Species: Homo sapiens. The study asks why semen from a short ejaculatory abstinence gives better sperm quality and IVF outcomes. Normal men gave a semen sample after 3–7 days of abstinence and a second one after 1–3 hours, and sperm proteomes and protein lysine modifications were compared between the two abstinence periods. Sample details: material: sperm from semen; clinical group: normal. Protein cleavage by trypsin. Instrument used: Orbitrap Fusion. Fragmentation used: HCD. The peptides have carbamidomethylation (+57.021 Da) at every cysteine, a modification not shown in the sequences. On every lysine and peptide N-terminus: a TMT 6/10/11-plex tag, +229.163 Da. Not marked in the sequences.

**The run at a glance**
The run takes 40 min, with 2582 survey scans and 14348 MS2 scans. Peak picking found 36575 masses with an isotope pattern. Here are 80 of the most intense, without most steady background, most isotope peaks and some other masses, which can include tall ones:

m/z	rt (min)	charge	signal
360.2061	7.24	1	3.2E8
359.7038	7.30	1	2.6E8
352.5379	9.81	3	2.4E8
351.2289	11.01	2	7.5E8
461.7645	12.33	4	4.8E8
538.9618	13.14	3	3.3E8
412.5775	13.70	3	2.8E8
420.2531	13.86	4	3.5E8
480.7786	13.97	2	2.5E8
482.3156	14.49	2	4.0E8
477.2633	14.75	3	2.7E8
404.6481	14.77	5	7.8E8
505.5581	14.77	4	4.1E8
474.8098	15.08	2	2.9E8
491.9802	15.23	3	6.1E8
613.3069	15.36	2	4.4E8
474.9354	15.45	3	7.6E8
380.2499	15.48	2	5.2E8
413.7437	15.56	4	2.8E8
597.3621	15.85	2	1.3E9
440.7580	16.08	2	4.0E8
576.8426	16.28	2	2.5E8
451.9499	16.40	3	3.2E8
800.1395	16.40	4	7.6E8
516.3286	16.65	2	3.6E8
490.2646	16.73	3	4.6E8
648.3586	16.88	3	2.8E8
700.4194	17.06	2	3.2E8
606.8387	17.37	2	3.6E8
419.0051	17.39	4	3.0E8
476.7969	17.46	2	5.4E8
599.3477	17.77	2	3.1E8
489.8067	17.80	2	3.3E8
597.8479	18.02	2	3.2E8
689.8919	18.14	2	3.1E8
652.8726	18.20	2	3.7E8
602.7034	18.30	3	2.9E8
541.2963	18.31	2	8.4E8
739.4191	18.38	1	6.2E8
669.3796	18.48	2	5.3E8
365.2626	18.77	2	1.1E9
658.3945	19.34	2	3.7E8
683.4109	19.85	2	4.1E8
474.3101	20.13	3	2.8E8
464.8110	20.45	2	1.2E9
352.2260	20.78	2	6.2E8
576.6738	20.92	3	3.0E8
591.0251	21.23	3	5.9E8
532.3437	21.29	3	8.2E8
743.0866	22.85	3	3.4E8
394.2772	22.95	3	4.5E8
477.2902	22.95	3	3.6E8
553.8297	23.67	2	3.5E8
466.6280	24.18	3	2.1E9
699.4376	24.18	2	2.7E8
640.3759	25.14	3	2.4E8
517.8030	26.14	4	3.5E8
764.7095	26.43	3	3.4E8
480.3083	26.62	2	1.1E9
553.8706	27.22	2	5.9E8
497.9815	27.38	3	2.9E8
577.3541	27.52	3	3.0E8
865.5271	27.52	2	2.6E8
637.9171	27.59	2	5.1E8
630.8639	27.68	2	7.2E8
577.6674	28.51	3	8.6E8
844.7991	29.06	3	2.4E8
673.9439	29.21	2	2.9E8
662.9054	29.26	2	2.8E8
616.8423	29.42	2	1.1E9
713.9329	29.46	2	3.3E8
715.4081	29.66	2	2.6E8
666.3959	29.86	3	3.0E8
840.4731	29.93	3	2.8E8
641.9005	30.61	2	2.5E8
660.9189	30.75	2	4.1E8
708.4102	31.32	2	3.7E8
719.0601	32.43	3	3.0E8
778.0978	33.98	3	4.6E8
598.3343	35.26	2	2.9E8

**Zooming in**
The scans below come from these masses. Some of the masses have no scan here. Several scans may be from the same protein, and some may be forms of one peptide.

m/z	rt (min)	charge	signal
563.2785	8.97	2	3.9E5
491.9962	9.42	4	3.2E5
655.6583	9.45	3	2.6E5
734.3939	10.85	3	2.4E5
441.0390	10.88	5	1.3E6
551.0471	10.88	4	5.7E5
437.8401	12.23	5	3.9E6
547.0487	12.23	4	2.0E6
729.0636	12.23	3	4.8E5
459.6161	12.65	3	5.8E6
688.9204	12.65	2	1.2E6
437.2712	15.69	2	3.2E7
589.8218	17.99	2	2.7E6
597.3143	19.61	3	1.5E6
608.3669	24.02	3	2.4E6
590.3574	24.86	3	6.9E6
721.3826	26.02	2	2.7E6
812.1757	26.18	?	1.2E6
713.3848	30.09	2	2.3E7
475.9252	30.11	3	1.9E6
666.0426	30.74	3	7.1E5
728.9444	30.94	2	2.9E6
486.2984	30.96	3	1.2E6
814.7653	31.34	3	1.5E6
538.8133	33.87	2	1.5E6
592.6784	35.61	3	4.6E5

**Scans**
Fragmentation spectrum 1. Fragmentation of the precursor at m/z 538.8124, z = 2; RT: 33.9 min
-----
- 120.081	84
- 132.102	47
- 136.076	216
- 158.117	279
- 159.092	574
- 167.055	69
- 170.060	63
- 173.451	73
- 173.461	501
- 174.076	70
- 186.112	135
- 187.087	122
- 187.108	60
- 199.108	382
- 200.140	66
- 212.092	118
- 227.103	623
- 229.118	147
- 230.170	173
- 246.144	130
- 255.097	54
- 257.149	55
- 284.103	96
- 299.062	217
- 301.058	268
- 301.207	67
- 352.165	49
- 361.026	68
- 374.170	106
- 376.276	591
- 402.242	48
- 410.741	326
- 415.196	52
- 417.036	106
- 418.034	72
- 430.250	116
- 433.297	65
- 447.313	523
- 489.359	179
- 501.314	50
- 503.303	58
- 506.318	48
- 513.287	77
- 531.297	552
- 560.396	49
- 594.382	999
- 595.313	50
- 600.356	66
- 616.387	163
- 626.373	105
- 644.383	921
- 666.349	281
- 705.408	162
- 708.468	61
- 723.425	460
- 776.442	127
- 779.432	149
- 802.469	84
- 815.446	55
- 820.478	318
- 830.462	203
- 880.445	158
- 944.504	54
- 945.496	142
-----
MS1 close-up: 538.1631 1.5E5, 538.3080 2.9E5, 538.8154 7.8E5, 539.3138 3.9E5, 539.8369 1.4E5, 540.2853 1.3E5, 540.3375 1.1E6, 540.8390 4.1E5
Fragment assignments: -
Ranked matches: not identified

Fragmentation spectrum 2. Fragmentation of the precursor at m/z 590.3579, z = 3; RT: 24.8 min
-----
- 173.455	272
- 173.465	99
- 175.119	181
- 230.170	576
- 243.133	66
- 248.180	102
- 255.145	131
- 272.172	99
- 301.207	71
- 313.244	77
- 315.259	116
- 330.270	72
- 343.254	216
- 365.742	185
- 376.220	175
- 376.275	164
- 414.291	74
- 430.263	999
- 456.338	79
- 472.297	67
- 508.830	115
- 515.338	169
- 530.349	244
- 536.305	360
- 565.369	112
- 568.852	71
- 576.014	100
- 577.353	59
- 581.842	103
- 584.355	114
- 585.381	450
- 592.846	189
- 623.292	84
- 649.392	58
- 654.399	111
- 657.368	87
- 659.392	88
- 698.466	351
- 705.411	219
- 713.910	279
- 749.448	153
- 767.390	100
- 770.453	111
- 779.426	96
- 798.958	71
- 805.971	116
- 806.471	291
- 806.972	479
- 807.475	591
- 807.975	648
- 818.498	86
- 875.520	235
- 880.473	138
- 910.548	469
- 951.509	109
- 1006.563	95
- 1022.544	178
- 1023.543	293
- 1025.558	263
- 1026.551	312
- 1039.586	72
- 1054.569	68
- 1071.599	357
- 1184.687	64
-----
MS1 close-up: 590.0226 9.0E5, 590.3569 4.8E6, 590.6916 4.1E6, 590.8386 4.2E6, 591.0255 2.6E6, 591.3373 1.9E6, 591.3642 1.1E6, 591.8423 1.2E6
Fragment assignments:
175.119: y1
272.172: y2
365.742: y4(2+)
430.263: y5(2+)
1071.599: y7
536.305: y7(2+)
1184.687: y8
592.846: y8(2+)
657.368: y9(2+)
713.910: y10(2+)
343.254: b1
456.338: b2
585.381: b3
698.466: b4
910.548: b6
1039.586: b7
749.448: b9(2+)
255.145: y2-NH3
1054.569: y7-NH3
315.259: a1
584.355: p-H2O(3+)
230.170: tag ion
Ranked matches:
* ILELPDETKPR: 99%
Source protein: Sterile alpha motif domain-containing protein 15 (SAMD15, Q9P1V8)

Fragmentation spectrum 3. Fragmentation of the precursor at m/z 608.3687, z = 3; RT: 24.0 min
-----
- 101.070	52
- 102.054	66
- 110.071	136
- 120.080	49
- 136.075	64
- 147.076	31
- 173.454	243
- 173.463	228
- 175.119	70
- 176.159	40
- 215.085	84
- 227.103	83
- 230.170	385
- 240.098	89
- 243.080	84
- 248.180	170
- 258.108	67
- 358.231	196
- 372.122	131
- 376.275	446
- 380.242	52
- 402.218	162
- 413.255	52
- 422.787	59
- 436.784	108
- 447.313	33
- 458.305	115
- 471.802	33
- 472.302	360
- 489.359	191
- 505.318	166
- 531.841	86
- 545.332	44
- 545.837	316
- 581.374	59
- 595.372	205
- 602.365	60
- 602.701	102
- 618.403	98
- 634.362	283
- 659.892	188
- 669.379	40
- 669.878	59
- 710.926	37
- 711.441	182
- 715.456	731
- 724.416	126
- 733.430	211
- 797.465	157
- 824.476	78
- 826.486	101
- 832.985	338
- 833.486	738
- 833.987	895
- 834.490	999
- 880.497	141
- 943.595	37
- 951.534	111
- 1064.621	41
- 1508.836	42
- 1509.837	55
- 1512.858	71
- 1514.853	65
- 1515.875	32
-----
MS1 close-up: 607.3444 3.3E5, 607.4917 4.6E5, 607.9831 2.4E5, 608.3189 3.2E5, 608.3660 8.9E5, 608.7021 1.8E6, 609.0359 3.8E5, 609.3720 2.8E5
Fragment assignments:
376.275: y1
505.318: y2
634.362: y3
733.430: y4
880.497: y5
951.534: y6
1064.621: y7
711.441: y8(2+)
402.218: b2
380.242: b3(2+)
436.784: b4(2+)
943.595: b5
472.302: b5(2+)
545.837: b6(2+)
595.372: b7(2+)
659.892: b8(2+)
724.416: b9(2+)
602.365: p-H2O(3+)
102.054: imm. E
120.080: imm. F
230.170: tag ion
602.701: p-H2O(3+) isotope
Ranked matches:
* GDKLAFVEEK: 99%
Source protein: Sentrin-specific protease 8 (SENP8, Q96LD8)

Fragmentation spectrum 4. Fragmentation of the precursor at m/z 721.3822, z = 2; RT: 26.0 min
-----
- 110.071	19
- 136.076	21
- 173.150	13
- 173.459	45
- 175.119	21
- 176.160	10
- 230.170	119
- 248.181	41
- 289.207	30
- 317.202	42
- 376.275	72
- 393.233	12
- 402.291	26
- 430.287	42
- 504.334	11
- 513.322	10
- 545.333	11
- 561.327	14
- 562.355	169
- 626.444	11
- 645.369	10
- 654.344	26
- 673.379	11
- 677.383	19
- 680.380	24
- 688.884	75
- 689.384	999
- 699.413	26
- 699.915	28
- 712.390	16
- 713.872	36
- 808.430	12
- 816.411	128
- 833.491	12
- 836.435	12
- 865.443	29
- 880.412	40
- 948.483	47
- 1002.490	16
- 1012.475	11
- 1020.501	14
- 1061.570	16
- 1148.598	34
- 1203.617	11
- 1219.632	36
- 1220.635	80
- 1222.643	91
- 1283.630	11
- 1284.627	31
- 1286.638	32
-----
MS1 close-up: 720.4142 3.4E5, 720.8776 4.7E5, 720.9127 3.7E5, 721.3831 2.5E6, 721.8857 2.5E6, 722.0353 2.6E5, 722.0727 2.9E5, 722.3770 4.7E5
Fragment assignments:
376.275: y1
562.355: y2
677.383: y3
808.430: y4
865.443: y5
1012.475: y6
317.202: b1
430.287: b2
880.412: b6
545.333: y2-NH3
948.483: y6-CH4SO
1061.570: y7-CH4SO
513.322: b3-CH4SO
816.411: b6-CH4SO
1002.490: b7-CH4SO
289.207: a1
402.291: a2
689.384: p-CH4SO(2+)
230.170: tag ion
Ranked matches:
* SLM(ox)GMDWK: 80%
* SLMGM(ox)DWK: 20%
The fragments leave the site open.
Source protein: Probable serine carboxypeptidase CPVL (CPVL, Q9H3G5)

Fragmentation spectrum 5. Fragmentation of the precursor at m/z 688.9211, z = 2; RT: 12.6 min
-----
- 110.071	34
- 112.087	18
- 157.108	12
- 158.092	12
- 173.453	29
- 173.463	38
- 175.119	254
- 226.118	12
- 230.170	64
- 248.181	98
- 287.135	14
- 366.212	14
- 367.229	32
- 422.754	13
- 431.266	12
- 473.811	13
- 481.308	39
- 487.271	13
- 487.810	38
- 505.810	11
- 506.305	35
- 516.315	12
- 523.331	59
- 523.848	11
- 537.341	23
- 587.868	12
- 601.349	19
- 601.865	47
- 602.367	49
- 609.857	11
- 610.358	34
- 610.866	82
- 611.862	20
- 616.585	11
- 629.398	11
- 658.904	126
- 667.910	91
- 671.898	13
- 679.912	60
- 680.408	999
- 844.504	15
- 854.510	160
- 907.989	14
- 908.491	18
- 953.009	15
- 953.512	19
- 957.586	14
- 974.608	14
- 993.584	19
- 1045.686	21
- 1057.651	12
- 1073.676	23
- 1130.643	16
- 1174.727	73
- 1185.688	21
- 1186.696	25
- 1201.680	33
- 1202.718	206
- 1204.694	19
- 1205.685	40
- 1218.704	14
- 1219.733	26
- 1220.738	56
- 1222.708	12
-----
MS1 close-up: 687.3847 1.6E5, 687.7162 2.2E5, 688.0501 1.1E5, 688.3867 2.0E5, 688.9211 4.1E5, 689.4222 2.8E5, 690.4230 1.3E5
Fragment assignments:
175.119: y1
516.315: y4
629.398: y5
854.510: y7
505.810: y8(2+)
367.229: b1
523.331: b2
431.266: b5(2+)
974.608: b6
487.810: b6(2+)
1073.676: b7
537.341: b7(2+)
1202.718: b8
601.865: b8(2+)
157.108: y1-H2O
158.092: y1-NH3
287.135: y2-NH3
993.584: y8-NH3
506.305: b2-NH3
602.367: b3-H2O
366.212: b4-NH3(2+)
844.504: b5-NH3
422.754: b5-NH3(2+)
957.586: b6-NH3
1185.688: b8-NH3
1045.686: a7
1174.727: a8
679.912: p-H2O(2+)
680.408: p-NH3(2+)
226.118: internal PQ
110.071: imm. H
112.087: imm. R-NH3
230.170: tag ion
1186.696: b8-NH3 isotope
Ranked matches:
* HRPQLLVER: 99%
Source protein: Glutamine--tRNA ligase (QARS1, P47897)

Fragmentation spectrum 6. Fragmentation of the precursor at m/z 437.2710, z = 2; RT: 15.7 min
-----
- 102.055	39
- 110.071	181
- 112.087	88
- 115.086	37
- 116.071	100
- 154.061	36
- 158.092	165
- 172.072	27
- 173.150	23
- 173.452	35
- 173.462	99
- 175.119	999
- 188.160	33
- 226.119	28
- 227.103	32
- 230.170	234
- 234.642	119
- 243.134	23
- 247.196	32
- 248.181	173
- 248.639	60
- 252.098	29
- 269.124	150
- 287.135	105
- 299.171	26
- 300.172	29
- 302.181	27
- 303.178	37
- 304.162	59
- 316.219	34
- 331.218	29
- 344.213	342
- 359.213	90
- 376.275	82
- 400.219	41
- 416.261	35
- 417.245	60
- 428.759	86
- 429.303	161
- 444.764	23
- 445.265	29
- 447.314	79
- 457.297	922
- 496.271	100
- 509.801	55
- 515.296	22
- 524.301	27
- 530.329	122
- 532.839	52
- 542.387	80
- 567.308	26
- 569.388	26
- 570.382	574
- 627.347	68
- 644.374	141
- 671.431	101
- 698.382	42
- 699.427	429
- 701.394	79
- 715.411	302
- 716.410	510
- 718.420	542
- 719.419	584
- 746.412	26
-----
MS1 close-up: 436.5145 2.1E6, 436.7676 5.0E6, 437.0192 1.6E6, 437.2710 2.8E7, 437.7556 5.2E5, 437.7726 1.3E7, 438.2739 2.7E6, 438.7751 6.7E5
Fragment assignments: -
Ranked matches: no peptide assigned

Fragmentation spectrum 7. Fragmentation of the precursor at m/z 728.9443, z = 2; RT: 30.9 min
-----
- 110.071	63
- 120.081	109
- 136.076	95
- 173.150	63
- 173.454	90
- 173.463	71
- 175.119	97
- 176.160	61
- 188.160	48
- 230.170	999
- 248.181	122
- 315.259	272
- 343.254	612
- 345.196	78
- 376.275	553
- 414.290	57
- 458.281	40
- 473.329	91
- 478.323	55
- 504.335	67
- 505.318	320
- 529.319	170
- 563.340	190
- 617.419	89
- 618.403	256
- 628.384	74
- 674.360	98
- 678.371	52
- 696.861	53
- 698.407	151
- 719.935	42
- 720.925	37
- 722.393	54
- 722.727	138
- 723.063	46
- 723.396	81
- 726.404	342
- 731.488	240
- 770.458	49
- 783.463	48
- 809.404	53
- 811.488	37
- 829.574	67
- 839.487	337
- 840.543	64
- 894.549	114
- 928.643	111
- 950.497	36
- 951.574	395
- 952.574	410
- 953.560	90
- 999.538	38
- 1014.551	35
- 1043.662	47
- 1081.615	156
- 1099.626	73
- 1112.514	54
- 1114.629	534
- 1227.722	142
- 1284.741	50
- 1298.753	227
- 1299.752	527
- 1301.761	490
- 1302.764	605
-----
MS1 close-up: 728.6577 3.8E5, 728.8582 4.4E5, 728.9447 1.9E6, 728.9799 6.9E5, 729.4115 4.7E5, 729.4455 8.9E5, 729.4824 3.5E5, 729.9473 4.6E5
Fragment assignments:
376.275: y1
505.318: y2
618.403: y3
731.488: y4
894.549: y5
951.574: y6
1114.629: y7
343.254: b1
563.340: b3
726.404: b4
839.487: b5
952.574: b6
1081.615: b7
315.259: a1
478.323: a2
698.407: a4
811.488: a5
719.935: p-H2O(2+)
136.076: imm. Y
230.170: tag ion
Ranked matches:
* LYGYLIEK: 99%
Source protein: Putative malate dehydrogenase 1B (MDH1B, Q5I0G3)
Probably mixed in: IADVVLLQK, 2+, precursor 728.98. Ions: b2 414.290, y2 504.335, b3 529.319, y3 617.419, b4 628.384, y5 829.574, b6 840.543, y6 928.643, y7 1043.662

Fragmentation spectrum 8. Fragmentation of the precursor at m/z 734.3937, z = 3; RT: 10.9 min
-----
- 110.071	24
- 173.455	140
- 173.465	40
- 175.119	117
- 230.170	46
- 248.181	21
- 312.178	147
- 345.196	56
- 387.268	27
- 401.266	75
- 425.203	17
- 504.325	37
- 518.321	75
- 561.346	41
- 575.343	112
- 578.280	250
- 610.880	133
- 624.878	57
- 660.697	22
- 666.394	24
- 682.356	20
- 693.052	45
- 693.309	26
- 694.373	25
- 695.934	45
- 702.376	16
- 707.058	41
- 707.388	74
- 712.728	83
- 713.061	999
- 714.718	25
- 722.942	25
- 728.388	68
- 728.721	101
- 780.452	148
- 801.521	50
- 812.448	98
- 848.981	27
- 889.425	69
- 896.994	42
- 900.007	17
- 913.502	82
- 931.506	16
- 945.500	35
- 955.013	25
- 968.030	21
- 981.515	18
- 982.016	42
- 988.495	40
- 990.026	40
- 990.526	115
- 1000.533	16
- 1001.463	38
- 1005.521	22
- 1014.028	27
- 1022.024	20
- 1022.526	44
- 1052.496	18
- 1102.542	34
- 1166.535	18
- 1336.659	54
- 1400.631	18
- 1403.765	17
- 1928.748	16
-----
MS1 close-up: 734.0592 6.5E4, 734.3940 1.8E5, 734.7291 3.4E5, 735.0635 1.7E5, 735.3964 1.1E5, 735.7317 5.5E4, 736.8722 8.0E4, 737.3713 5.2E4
Fragment assignments:
175.119: y1
312.178: y2
578.280: y4
693.309: y5
1052.496: y8
1166.535: y9
345.196: b1
801.521: b3
401.266: b3(2+)
518.321: b5(2+)
575.343: b6(2+)
624.878: b7(2+)
812.448: b10(2+)
945.500: b12(2+)
1014.028: b13(2+)
889.425: y7-CH4SO
988.495: y8-CH4SO
1102.542: y9-CH4SO
1336.659: y11-CH4SO
1005.521: b13-NH3(2+)
713.061: p-CH4SO(3+)
728.388: p-H2O(3+)
728.721: p-NH3(3+)
110.071: imm. H
230.170: tag ion
Ranked matches:
* DVKPHNVM(ox)IDHEHR: 99%
Source protein: Casein kinase II subunit alpha (CSNK2A1, P68400) (or a close relative)

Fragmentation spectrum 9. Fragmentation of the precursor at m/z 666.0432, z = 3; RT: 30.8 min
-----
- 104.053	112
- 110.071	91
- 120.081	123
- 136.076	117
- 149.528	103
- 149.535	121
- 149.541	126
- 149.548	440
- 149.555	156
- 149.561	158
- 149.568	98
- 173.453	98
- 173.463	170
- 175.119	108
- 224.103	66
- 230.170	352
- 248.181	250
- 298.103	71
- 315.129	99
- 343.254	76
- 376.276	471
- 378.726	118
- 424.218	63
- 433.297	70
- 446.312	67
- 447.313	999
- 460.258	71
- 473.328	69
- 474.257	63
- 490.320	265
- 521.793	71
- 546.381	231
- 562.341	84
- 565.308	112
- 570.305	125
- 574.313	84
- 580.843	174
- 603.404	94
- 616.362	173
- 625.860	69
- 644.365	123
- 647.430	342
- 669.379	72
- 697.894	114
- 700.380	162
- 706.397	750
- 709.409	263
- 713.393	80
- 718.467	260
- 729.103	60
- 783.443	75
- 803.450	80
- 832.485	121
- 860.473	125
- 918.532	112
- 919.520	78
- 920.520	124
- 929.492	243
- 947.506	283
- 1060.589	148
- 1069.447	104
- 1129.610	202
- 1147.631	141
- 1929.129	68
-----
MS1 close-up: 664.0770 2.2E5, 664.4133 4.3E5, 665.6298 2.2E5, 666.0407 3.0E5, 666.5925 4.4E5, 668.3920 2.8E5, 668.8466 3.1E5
Fragment assignments:
376.276: y1
447.313: y2
546.381: y3
647.430: y4
718.467: y5
343.254: b1
490.320: b2
706.397: b4
803.450: b5
860.473: b6
947.506: b7
1060.589: b8
1147.631: b9
832.485: y6-NH3
918.532: y7-H2O
919.520: y7-NH3
460.258: y7-NH3(2+)
929.492: b7-H2O
1129.610: b9-H2O
104.053: imm. M
120.081: imm. F
230.170: tag ion
Ranked matches:
* IFSEPGSLSMATVAK: 99%
Source protein: Growth hormone-regulated TBC protein 1 (GRTP1, Q5TC63)

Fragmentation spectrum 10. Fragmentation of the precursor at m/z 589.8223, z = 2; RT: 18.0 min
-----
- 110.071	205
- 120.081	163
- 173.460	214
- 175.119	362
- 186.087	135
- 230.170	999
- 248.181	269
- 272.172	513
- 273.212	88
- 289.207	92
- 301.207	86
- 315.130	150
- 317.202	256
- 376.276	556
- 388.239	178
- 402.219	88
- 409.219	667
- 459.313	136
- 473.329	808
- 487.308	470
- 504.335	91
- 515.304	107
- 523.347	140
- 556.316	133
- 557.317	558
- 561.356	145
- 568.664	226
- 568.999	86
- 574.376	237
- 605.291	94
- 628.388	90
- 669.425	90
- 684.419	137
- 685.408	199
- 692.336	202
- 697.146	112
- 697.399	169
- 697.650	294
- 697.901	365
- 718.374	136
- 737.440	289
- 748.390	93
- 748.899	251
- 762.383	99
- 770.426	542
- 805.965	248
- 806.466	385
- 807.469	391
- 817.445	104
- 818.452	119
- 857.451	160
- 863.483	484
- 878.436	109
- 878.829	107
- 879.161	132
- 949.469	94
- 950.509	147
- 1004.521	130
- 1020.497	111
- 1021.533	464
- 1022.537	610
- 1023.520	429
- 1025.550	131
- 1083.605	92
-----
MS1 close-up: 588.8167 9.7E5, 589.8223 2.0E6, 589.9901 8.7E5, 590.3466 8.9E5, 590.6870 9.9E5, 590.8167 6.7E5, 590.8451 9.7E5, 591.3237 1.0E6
Fragment assignments:
175.119: y1
409.219: y3
692.336: y6
878.436: y8
301.207: b1
388.239: b2
487.308: b3
770.426: b6
857.451: b7
1004.521: b8
273.212: a1
459.313: a3
120.081: imm. F
230.170: tag ion
Ranked matches:
* ASVPADSFR: 99%
Source protein: Testicular spindle-associated protein SHCBP1L (SHCBP1L, Q9BZQ2)

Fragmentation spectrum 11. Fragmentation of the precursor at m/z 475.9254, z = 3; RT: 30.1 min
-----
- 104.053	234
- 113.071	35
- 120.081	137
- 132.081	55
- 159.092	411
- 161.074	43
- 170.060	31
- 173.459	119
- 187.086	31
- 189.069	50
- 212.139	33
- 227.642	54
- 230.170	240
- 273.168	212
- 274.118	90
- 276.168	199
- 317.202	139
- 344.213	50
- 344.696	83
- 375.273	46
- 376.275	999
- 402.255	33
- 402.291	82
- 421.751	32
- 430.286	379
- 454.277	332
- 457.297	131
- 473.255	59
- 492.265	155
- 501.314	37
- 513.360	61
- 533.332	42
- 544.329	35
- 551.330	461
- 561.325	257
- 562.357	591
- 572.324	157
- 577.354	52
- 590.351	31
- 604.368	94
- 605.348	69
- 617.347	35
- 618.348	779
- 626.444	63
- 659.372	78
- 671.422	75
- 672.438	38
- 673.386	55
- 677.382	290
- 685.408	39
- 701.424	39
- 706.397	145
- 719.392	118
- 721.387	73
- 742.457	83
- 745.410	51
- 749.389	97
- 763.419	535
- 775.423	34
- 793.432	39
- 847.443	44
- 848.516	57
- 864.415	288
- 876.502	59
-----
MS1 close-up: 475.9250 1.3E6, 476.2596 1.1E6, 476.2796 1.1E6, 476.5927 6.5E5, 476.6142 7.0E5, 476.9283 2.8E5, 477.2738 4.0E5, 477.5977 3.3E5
Fragment assignments:
376.275: y1
562.357: y2
677.382: y3
317.202: b1
430.286: b2
561.325: b3
618.348: b4
749.389: b5
864.415: b6
273.168: y2-NH3(2+)
659.372: y3-H2O
402.291: a2
533.332: a3
590.351: a4
161.074: internal MG-CO
189.069: internal MG
104.053: imm. M
159.092: imm. W
230.170: tag ion
Ranked matches:
* SLMGMDWK: 99%
Source protein: Probable serine carboxypeptidase CPVL (CPVL, Q9H3G5)

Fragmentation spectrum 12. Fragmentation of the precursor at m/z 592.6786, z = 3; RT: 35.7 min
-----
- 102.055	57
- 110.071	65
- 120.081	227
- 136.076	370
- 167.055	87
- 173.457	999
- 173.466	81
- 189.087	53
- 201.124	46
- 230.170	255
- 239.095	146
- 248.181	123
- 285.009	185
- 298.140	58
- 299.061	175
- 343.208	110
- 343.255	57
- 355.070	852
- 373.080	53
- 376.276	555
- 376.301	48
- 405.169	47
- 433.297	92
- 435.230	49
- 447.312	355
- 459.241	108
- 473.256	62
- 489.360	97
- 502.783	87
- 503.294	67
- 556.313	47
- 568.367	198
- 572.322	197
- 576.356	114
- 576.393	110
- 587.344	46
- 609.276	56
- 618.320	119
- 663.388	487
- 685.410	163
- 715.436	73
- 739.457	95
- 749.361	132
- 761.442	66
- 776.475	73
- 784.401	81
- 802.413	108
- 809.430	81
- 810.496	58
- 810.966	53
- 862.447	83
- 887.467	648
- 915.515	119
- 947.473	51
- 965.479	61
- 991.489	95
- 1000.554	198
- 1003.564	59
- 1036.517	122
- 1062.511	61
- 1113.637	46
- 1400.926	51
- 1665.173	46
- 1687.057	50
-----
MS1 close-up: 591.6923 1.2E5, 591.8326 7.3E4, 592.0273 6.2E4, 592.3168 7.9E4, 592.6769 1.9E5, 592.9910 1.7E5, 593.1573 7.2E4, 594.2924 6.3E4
Fragment assignments:
376.276: y1
447.312: y2
576.356: y3
663.388: y4
776.475: y5
459.241: b2
572.322: b3
685.410: b4
887.467: b6
1000.554: b7
1113.637: b8
102.055: imm. E
230.170: tag ion
Ranked matches:
* NDLISDLLSEAK: 99%
Source protein: V-type proton ATPase subunit E 2 (ATP6V1E2, Q96A05)

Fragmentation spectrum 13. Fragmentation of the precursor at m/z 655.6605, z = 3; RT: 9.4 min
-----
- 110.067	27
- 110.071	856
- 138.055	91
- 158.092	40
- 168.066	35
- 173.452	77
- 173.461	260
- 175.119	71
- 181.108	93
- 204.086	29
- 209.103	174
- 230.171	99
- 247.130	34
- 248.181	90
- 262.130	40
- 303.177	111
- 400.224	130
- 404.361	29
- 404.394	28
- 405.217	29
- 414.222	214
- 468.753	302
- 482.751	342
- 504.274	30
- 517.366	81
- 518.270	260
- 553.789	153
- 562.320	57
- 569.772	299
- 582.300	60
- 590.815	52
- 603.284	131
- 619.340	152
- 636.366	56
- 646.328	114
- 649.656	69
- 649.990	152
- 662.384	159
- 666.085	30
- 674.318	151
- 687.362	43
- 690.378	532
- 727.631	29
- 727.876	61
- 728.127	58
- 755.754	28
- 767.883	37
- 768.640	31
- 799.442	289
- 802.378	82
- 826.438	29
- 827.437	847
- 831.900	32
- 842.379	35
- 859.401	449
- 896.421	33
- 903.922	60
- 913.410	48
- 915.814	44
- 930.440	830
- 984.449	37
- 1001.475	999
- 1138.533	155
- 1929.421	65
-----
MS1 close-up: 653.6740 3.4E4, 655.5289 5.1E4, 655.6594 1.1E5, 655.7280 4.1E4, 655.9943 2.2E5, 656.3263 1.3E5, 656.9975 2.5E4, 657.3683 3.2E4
Fragment assignments:
175.119: y1
303.177: y3
603.284: y6
674.318: y7
802.378: y8
859.401: y9
930.440: y10
1001.475: y11
1138.533: y12
569.772: y12(2+)
562.320: b3
619.340: b4
690.378: b5
827.437: b6
414.222: b6(2+)
482.751: b7(2+)
518.270: b8(2+)
553.789: b9(2+)
582.300: b10(2+)
646.328: b11(2+)
831.900: b15(2+)
158.092: y1-NH3
842.379: y9-NH3
913.410: y10-NH3
984.449: y11-NH3
405.217: b6-H2O(2+)
662.384: a5
799.442: a6
649.656: p-H2O(3+)
649.990: p-NH3(3+)
181.108: internal AH-CO
209.103: internal AH
110.071: imm. H
230.171: tag ion
Ranked matches:
* FGQGAHHAAGQAGNEAGR: 99%
Source protein: Suprabasin (SBSN, Q6UWP8)

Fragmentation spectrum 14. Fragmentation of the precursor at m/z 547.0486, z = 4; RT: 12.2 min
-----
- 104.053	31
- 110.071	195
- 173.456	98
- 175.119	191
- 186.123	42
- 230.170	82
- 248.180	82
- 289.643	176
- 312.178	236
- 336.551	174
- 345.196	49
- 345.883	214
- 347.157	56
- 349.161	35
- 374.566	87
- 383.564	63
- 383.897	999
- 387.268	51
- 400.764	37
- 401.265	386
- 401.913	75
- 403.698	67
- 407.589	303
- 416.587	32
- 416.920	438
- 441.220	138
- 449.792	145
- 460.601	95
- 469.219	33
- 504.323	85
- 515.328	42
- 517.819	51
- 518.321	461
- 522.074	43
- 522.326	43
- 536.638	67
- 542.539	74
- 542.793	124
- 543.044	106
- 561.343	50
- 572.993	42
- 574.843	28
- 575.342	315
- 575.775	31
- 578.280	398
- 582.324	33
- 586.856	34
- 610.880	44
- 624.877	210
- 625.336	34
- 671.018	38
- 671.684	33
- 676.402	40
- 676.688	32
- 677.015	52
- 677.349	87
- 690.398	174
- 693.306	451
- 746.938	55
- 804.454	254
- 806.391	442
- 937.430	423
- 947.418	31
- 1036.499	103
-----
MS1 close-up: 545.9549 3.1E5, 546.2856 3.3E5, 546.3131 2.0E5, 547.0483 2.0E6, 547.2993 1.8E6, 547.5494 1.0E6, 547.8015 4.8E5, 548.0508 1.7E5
Compared with scan 8, the neutral mass is about 15.99 Da lighter. Shared peaks include scan 8's b3(2+), b5(2+), b6(2+), b7(2+), y1, y2, y4 and y5. Moved by the same mass, divided by the ion's charge: that scan's b10(2+) to 804.454, y8 to 1036.499.
Fragment assignments:
175.119: y1
312.178: y2
441.220: y3
578.280: y4
289.643: y4(2+)
693.306: y5
347.157: y5(2+)
806.391: y6
403.698: y6(2+)
937.430: y7
469.219: y7(2+)
1036.499: y8
575.775: y9(2+)
345.196: b1
401.265: b3(2+)
449.792: b4(2+)
518.321: b5(2+)
345.883: b5(3+)
575.342: b6(2+)
383.897: b6(3+)
624.877: b7(2+)
416.920: b7(3+)
690.398: b8(2+)
460.601: b8(3+)
746.938: b9(2+)
804.454: b10(2+)
536.638: b10(3+)
582.324: b11(3+)
625.336: b12(3+)
671.018: b13(3+)
542.793: p-NH3(4+)
349.161: internal PHN
104.053: imm. M
110.071: imm. H
230.170: tag ion
543.044: p-NH3(4+) isotope
Ranked matches:
* DVKPHNVMIDHEHR: 99%
Source protein: Casein kinase II subunit alpha (CSNK2A1, P68400) (or a close relative)

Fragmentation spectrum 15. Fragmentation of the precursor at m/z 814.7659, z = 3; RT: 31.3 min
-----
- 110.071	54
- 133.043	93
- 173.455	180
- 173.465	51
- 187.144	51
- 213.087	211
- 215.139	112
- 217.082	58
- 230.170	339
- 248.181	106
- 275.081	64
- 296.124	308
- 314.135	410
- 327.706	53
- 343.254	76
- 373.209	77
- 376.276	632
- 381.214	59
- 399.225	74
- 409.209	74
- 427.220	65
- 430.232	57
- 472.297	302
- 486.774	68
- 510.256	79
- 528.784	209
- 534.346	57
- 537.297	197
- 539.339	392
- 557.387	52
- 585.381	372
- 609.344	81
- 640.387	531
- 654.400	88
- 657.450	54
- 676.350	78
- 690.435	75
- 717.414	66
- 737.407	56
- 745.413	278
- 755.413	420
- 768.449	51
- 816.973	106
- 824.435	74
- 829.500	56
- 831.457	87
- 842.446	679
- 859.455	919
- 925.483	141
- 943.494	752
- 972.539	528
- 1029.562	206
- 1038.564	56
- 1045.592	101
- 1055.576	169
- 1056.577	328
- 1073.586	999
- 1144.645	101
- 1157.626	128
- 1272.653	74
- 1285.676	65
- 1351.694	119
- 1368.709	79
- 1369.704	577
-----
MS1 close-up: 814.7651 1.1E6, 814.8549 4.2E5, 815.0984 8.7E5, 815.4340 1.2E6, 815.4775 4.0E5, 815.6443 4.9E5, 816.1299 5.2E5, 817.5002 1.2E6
Fragment assignments:
376.276: y1
539.339: y2
640.387: y3
755.413: y4
842.446: y5
943.494: y6
1056.577: y7
1157.626: y8
1272.653: y9
1369.704: y10
343.254: b1
472.297: b2
585.381: b3
745.413: b4
859.455: b5
972.539: b6
1073.586: b7
1285.676: b9
737.407: y4-H2O
824.435: y5-H2O
925.483: y6-H2O
1038.564: y7-H2O
1351.694: y10-H2O
676.350: y10-H2O(2+)
1055.576: b7-H2O
1368.709: b10-H2O
557.387: a3
717.414: a4
831.457: a5
1045.592: a7
187.144: internal LT-CO
213.087: internal PD
215.139: internal LT
217.082: internal DT
275.081: internal CN
296.124: internal TPD-H2O
314.135: internal TPD
427.220: internal LTPD
133.043: imm. C(cam)
230.170: tag ion
Ranked matches:
* LEICNLTPDTLTSDTYK: 99%
Source protein: Calpain-2 catalytic subunit (CAPN2, P17655)

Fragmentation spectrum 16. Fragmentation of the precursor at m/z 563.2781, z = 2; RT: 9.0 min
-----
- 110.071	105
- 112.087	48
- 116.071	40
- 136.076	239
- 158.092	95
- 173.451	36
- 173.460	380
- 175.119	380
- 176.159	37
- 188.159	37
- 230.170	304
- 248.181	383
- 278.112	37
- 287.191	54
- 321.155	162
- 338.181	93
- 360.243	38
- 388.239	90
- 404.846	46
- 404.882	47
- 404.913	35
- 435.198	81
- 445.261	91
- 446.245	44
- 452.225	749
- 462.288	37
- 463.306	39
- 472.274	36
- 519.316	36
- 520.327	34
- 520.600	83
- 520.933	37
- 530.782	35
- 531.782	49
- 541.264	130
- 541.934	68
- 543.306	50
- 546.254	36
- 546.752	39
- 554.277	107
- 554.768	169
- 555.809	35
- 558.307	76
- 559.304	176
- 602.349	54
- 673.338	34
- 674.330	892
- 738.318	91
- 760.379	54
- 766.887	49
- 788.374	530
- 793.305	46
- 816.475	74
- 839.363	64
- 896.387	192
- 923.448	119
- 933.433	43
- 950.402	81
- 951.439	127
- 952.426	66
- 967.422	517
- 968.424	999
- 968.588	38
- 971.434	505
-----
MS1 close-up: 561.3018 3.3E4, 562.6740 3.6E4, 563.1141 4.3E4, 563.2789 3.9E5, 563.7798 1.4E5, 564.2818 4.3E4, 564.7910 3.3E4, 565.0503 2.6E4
Fragment assignments:
175.119: y1
338.181: y2
452.225: y3
738.318: y6
839.363: y7
287.191: b1
388.239: b2
445.261: b3
559.304: b4
674.330: b5
788.374: b6
951.439: b7
158.092: y1-NH3
321.155: y2-NH3
435.198: y3-NH3
933.433: b7-H2O
360.243: a2
760.379: a6
923.448: a7
554.277: p-H2O(2+)
554.768: p-NH3(2+)
278.112: internal NY
112.087: imm. R-NH3
136.076: imm. Y
230.170: tag ion
Ranked matches:
* GTGNDNYR: 99%
Source protein: NEDD8 ultimate buster 1 (NUB1, Q9Y5A7)

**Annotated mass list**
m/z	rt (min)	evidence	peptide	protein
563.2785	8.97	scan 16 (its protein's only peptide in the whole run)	GTGNDNYR	NUB1 (rests on one peptide)
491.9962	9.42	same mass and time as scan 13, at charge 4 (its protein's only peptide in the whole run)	FGQGAHHAAGQAGNEAGR	SBSN (rests on one peptide)
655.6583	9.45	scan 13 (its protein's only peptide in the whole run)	FGQGAHHAAGQAGNEAGR	SBSN (rests on one peptide)
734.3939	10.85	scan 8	DVKPHNVM(ox)IDHEHR	CSNK2A1 (or a close relative)
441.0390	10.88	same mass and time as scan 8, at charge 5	DVKPHNVM(ox)IDHEHR	CSNK2A1 (or a close relative)
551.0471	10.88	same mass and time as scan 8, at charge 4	DVKPHNVM(ox)IDHEHR	CSNK2A1 (or a close relative)
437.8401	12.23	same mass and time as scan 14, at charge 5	DVKPHNVMIDHEHR	CSNK2A1 (or a close relative)
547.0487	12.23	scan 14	DVKPHNVMIDHEHR	CSNK2A1 (or a close relative)
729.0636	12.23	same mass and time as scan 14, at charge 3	DVKPHNVMIDHEHR	CSNK2A1 (or a close relative)
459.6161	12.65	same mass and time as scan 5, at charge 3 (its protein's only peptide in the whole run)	HRPQLLVER	QARS1 (rests on one peptide)
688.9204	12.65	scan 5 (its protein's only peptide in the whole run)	HRPQLLVER	QARS1 (rests on one peptide)
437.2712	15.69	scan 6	unassigned	-
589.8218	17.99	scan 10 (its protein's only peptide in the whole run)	ASVPADSFR	SHCBP1L (rests on one peptide)
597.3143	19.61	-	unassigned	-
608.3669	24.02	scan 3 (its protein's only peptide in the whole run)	GDKLAFVEEK	SENP8 (rests on one peptide)
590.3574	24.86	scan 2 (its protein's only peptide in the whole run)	ILELPDETKPR	SAMD15 (rests on one peptide)
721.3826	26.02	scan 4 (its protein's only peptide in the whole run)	SLM(ox)GMDWK (site uncertain)	CPVL (rests on one peptide)
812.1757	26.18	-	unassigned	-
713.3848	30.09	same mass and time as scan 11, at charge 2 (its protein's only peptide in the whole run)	SLMGMDWK	CPVL (rests on one peptide)
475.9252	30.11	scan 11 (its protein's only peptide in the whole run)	SLMGMDWK	CPVL (rests on one peptide)
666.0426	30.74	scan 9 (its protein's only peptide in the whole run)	IFSEPGSLSMATVAK	GRTP1 (rests on one peptide)
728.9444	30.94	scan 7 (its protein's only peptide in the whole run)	LYGYLIEK	MDH1B (rests on one peptide)
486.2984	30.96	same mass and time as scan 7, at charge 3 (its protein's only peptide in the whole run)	LYGYLIEK	MDH1B (rests on one peptide)
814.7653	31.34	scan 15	LEICNLTPDTLTSDTYK	CAPN2
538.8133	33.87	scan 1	unassigned	-
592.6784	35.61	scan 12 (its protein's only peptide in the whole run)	NDLISDLLSEAK	ATP6V1E2 (rests on one peptide)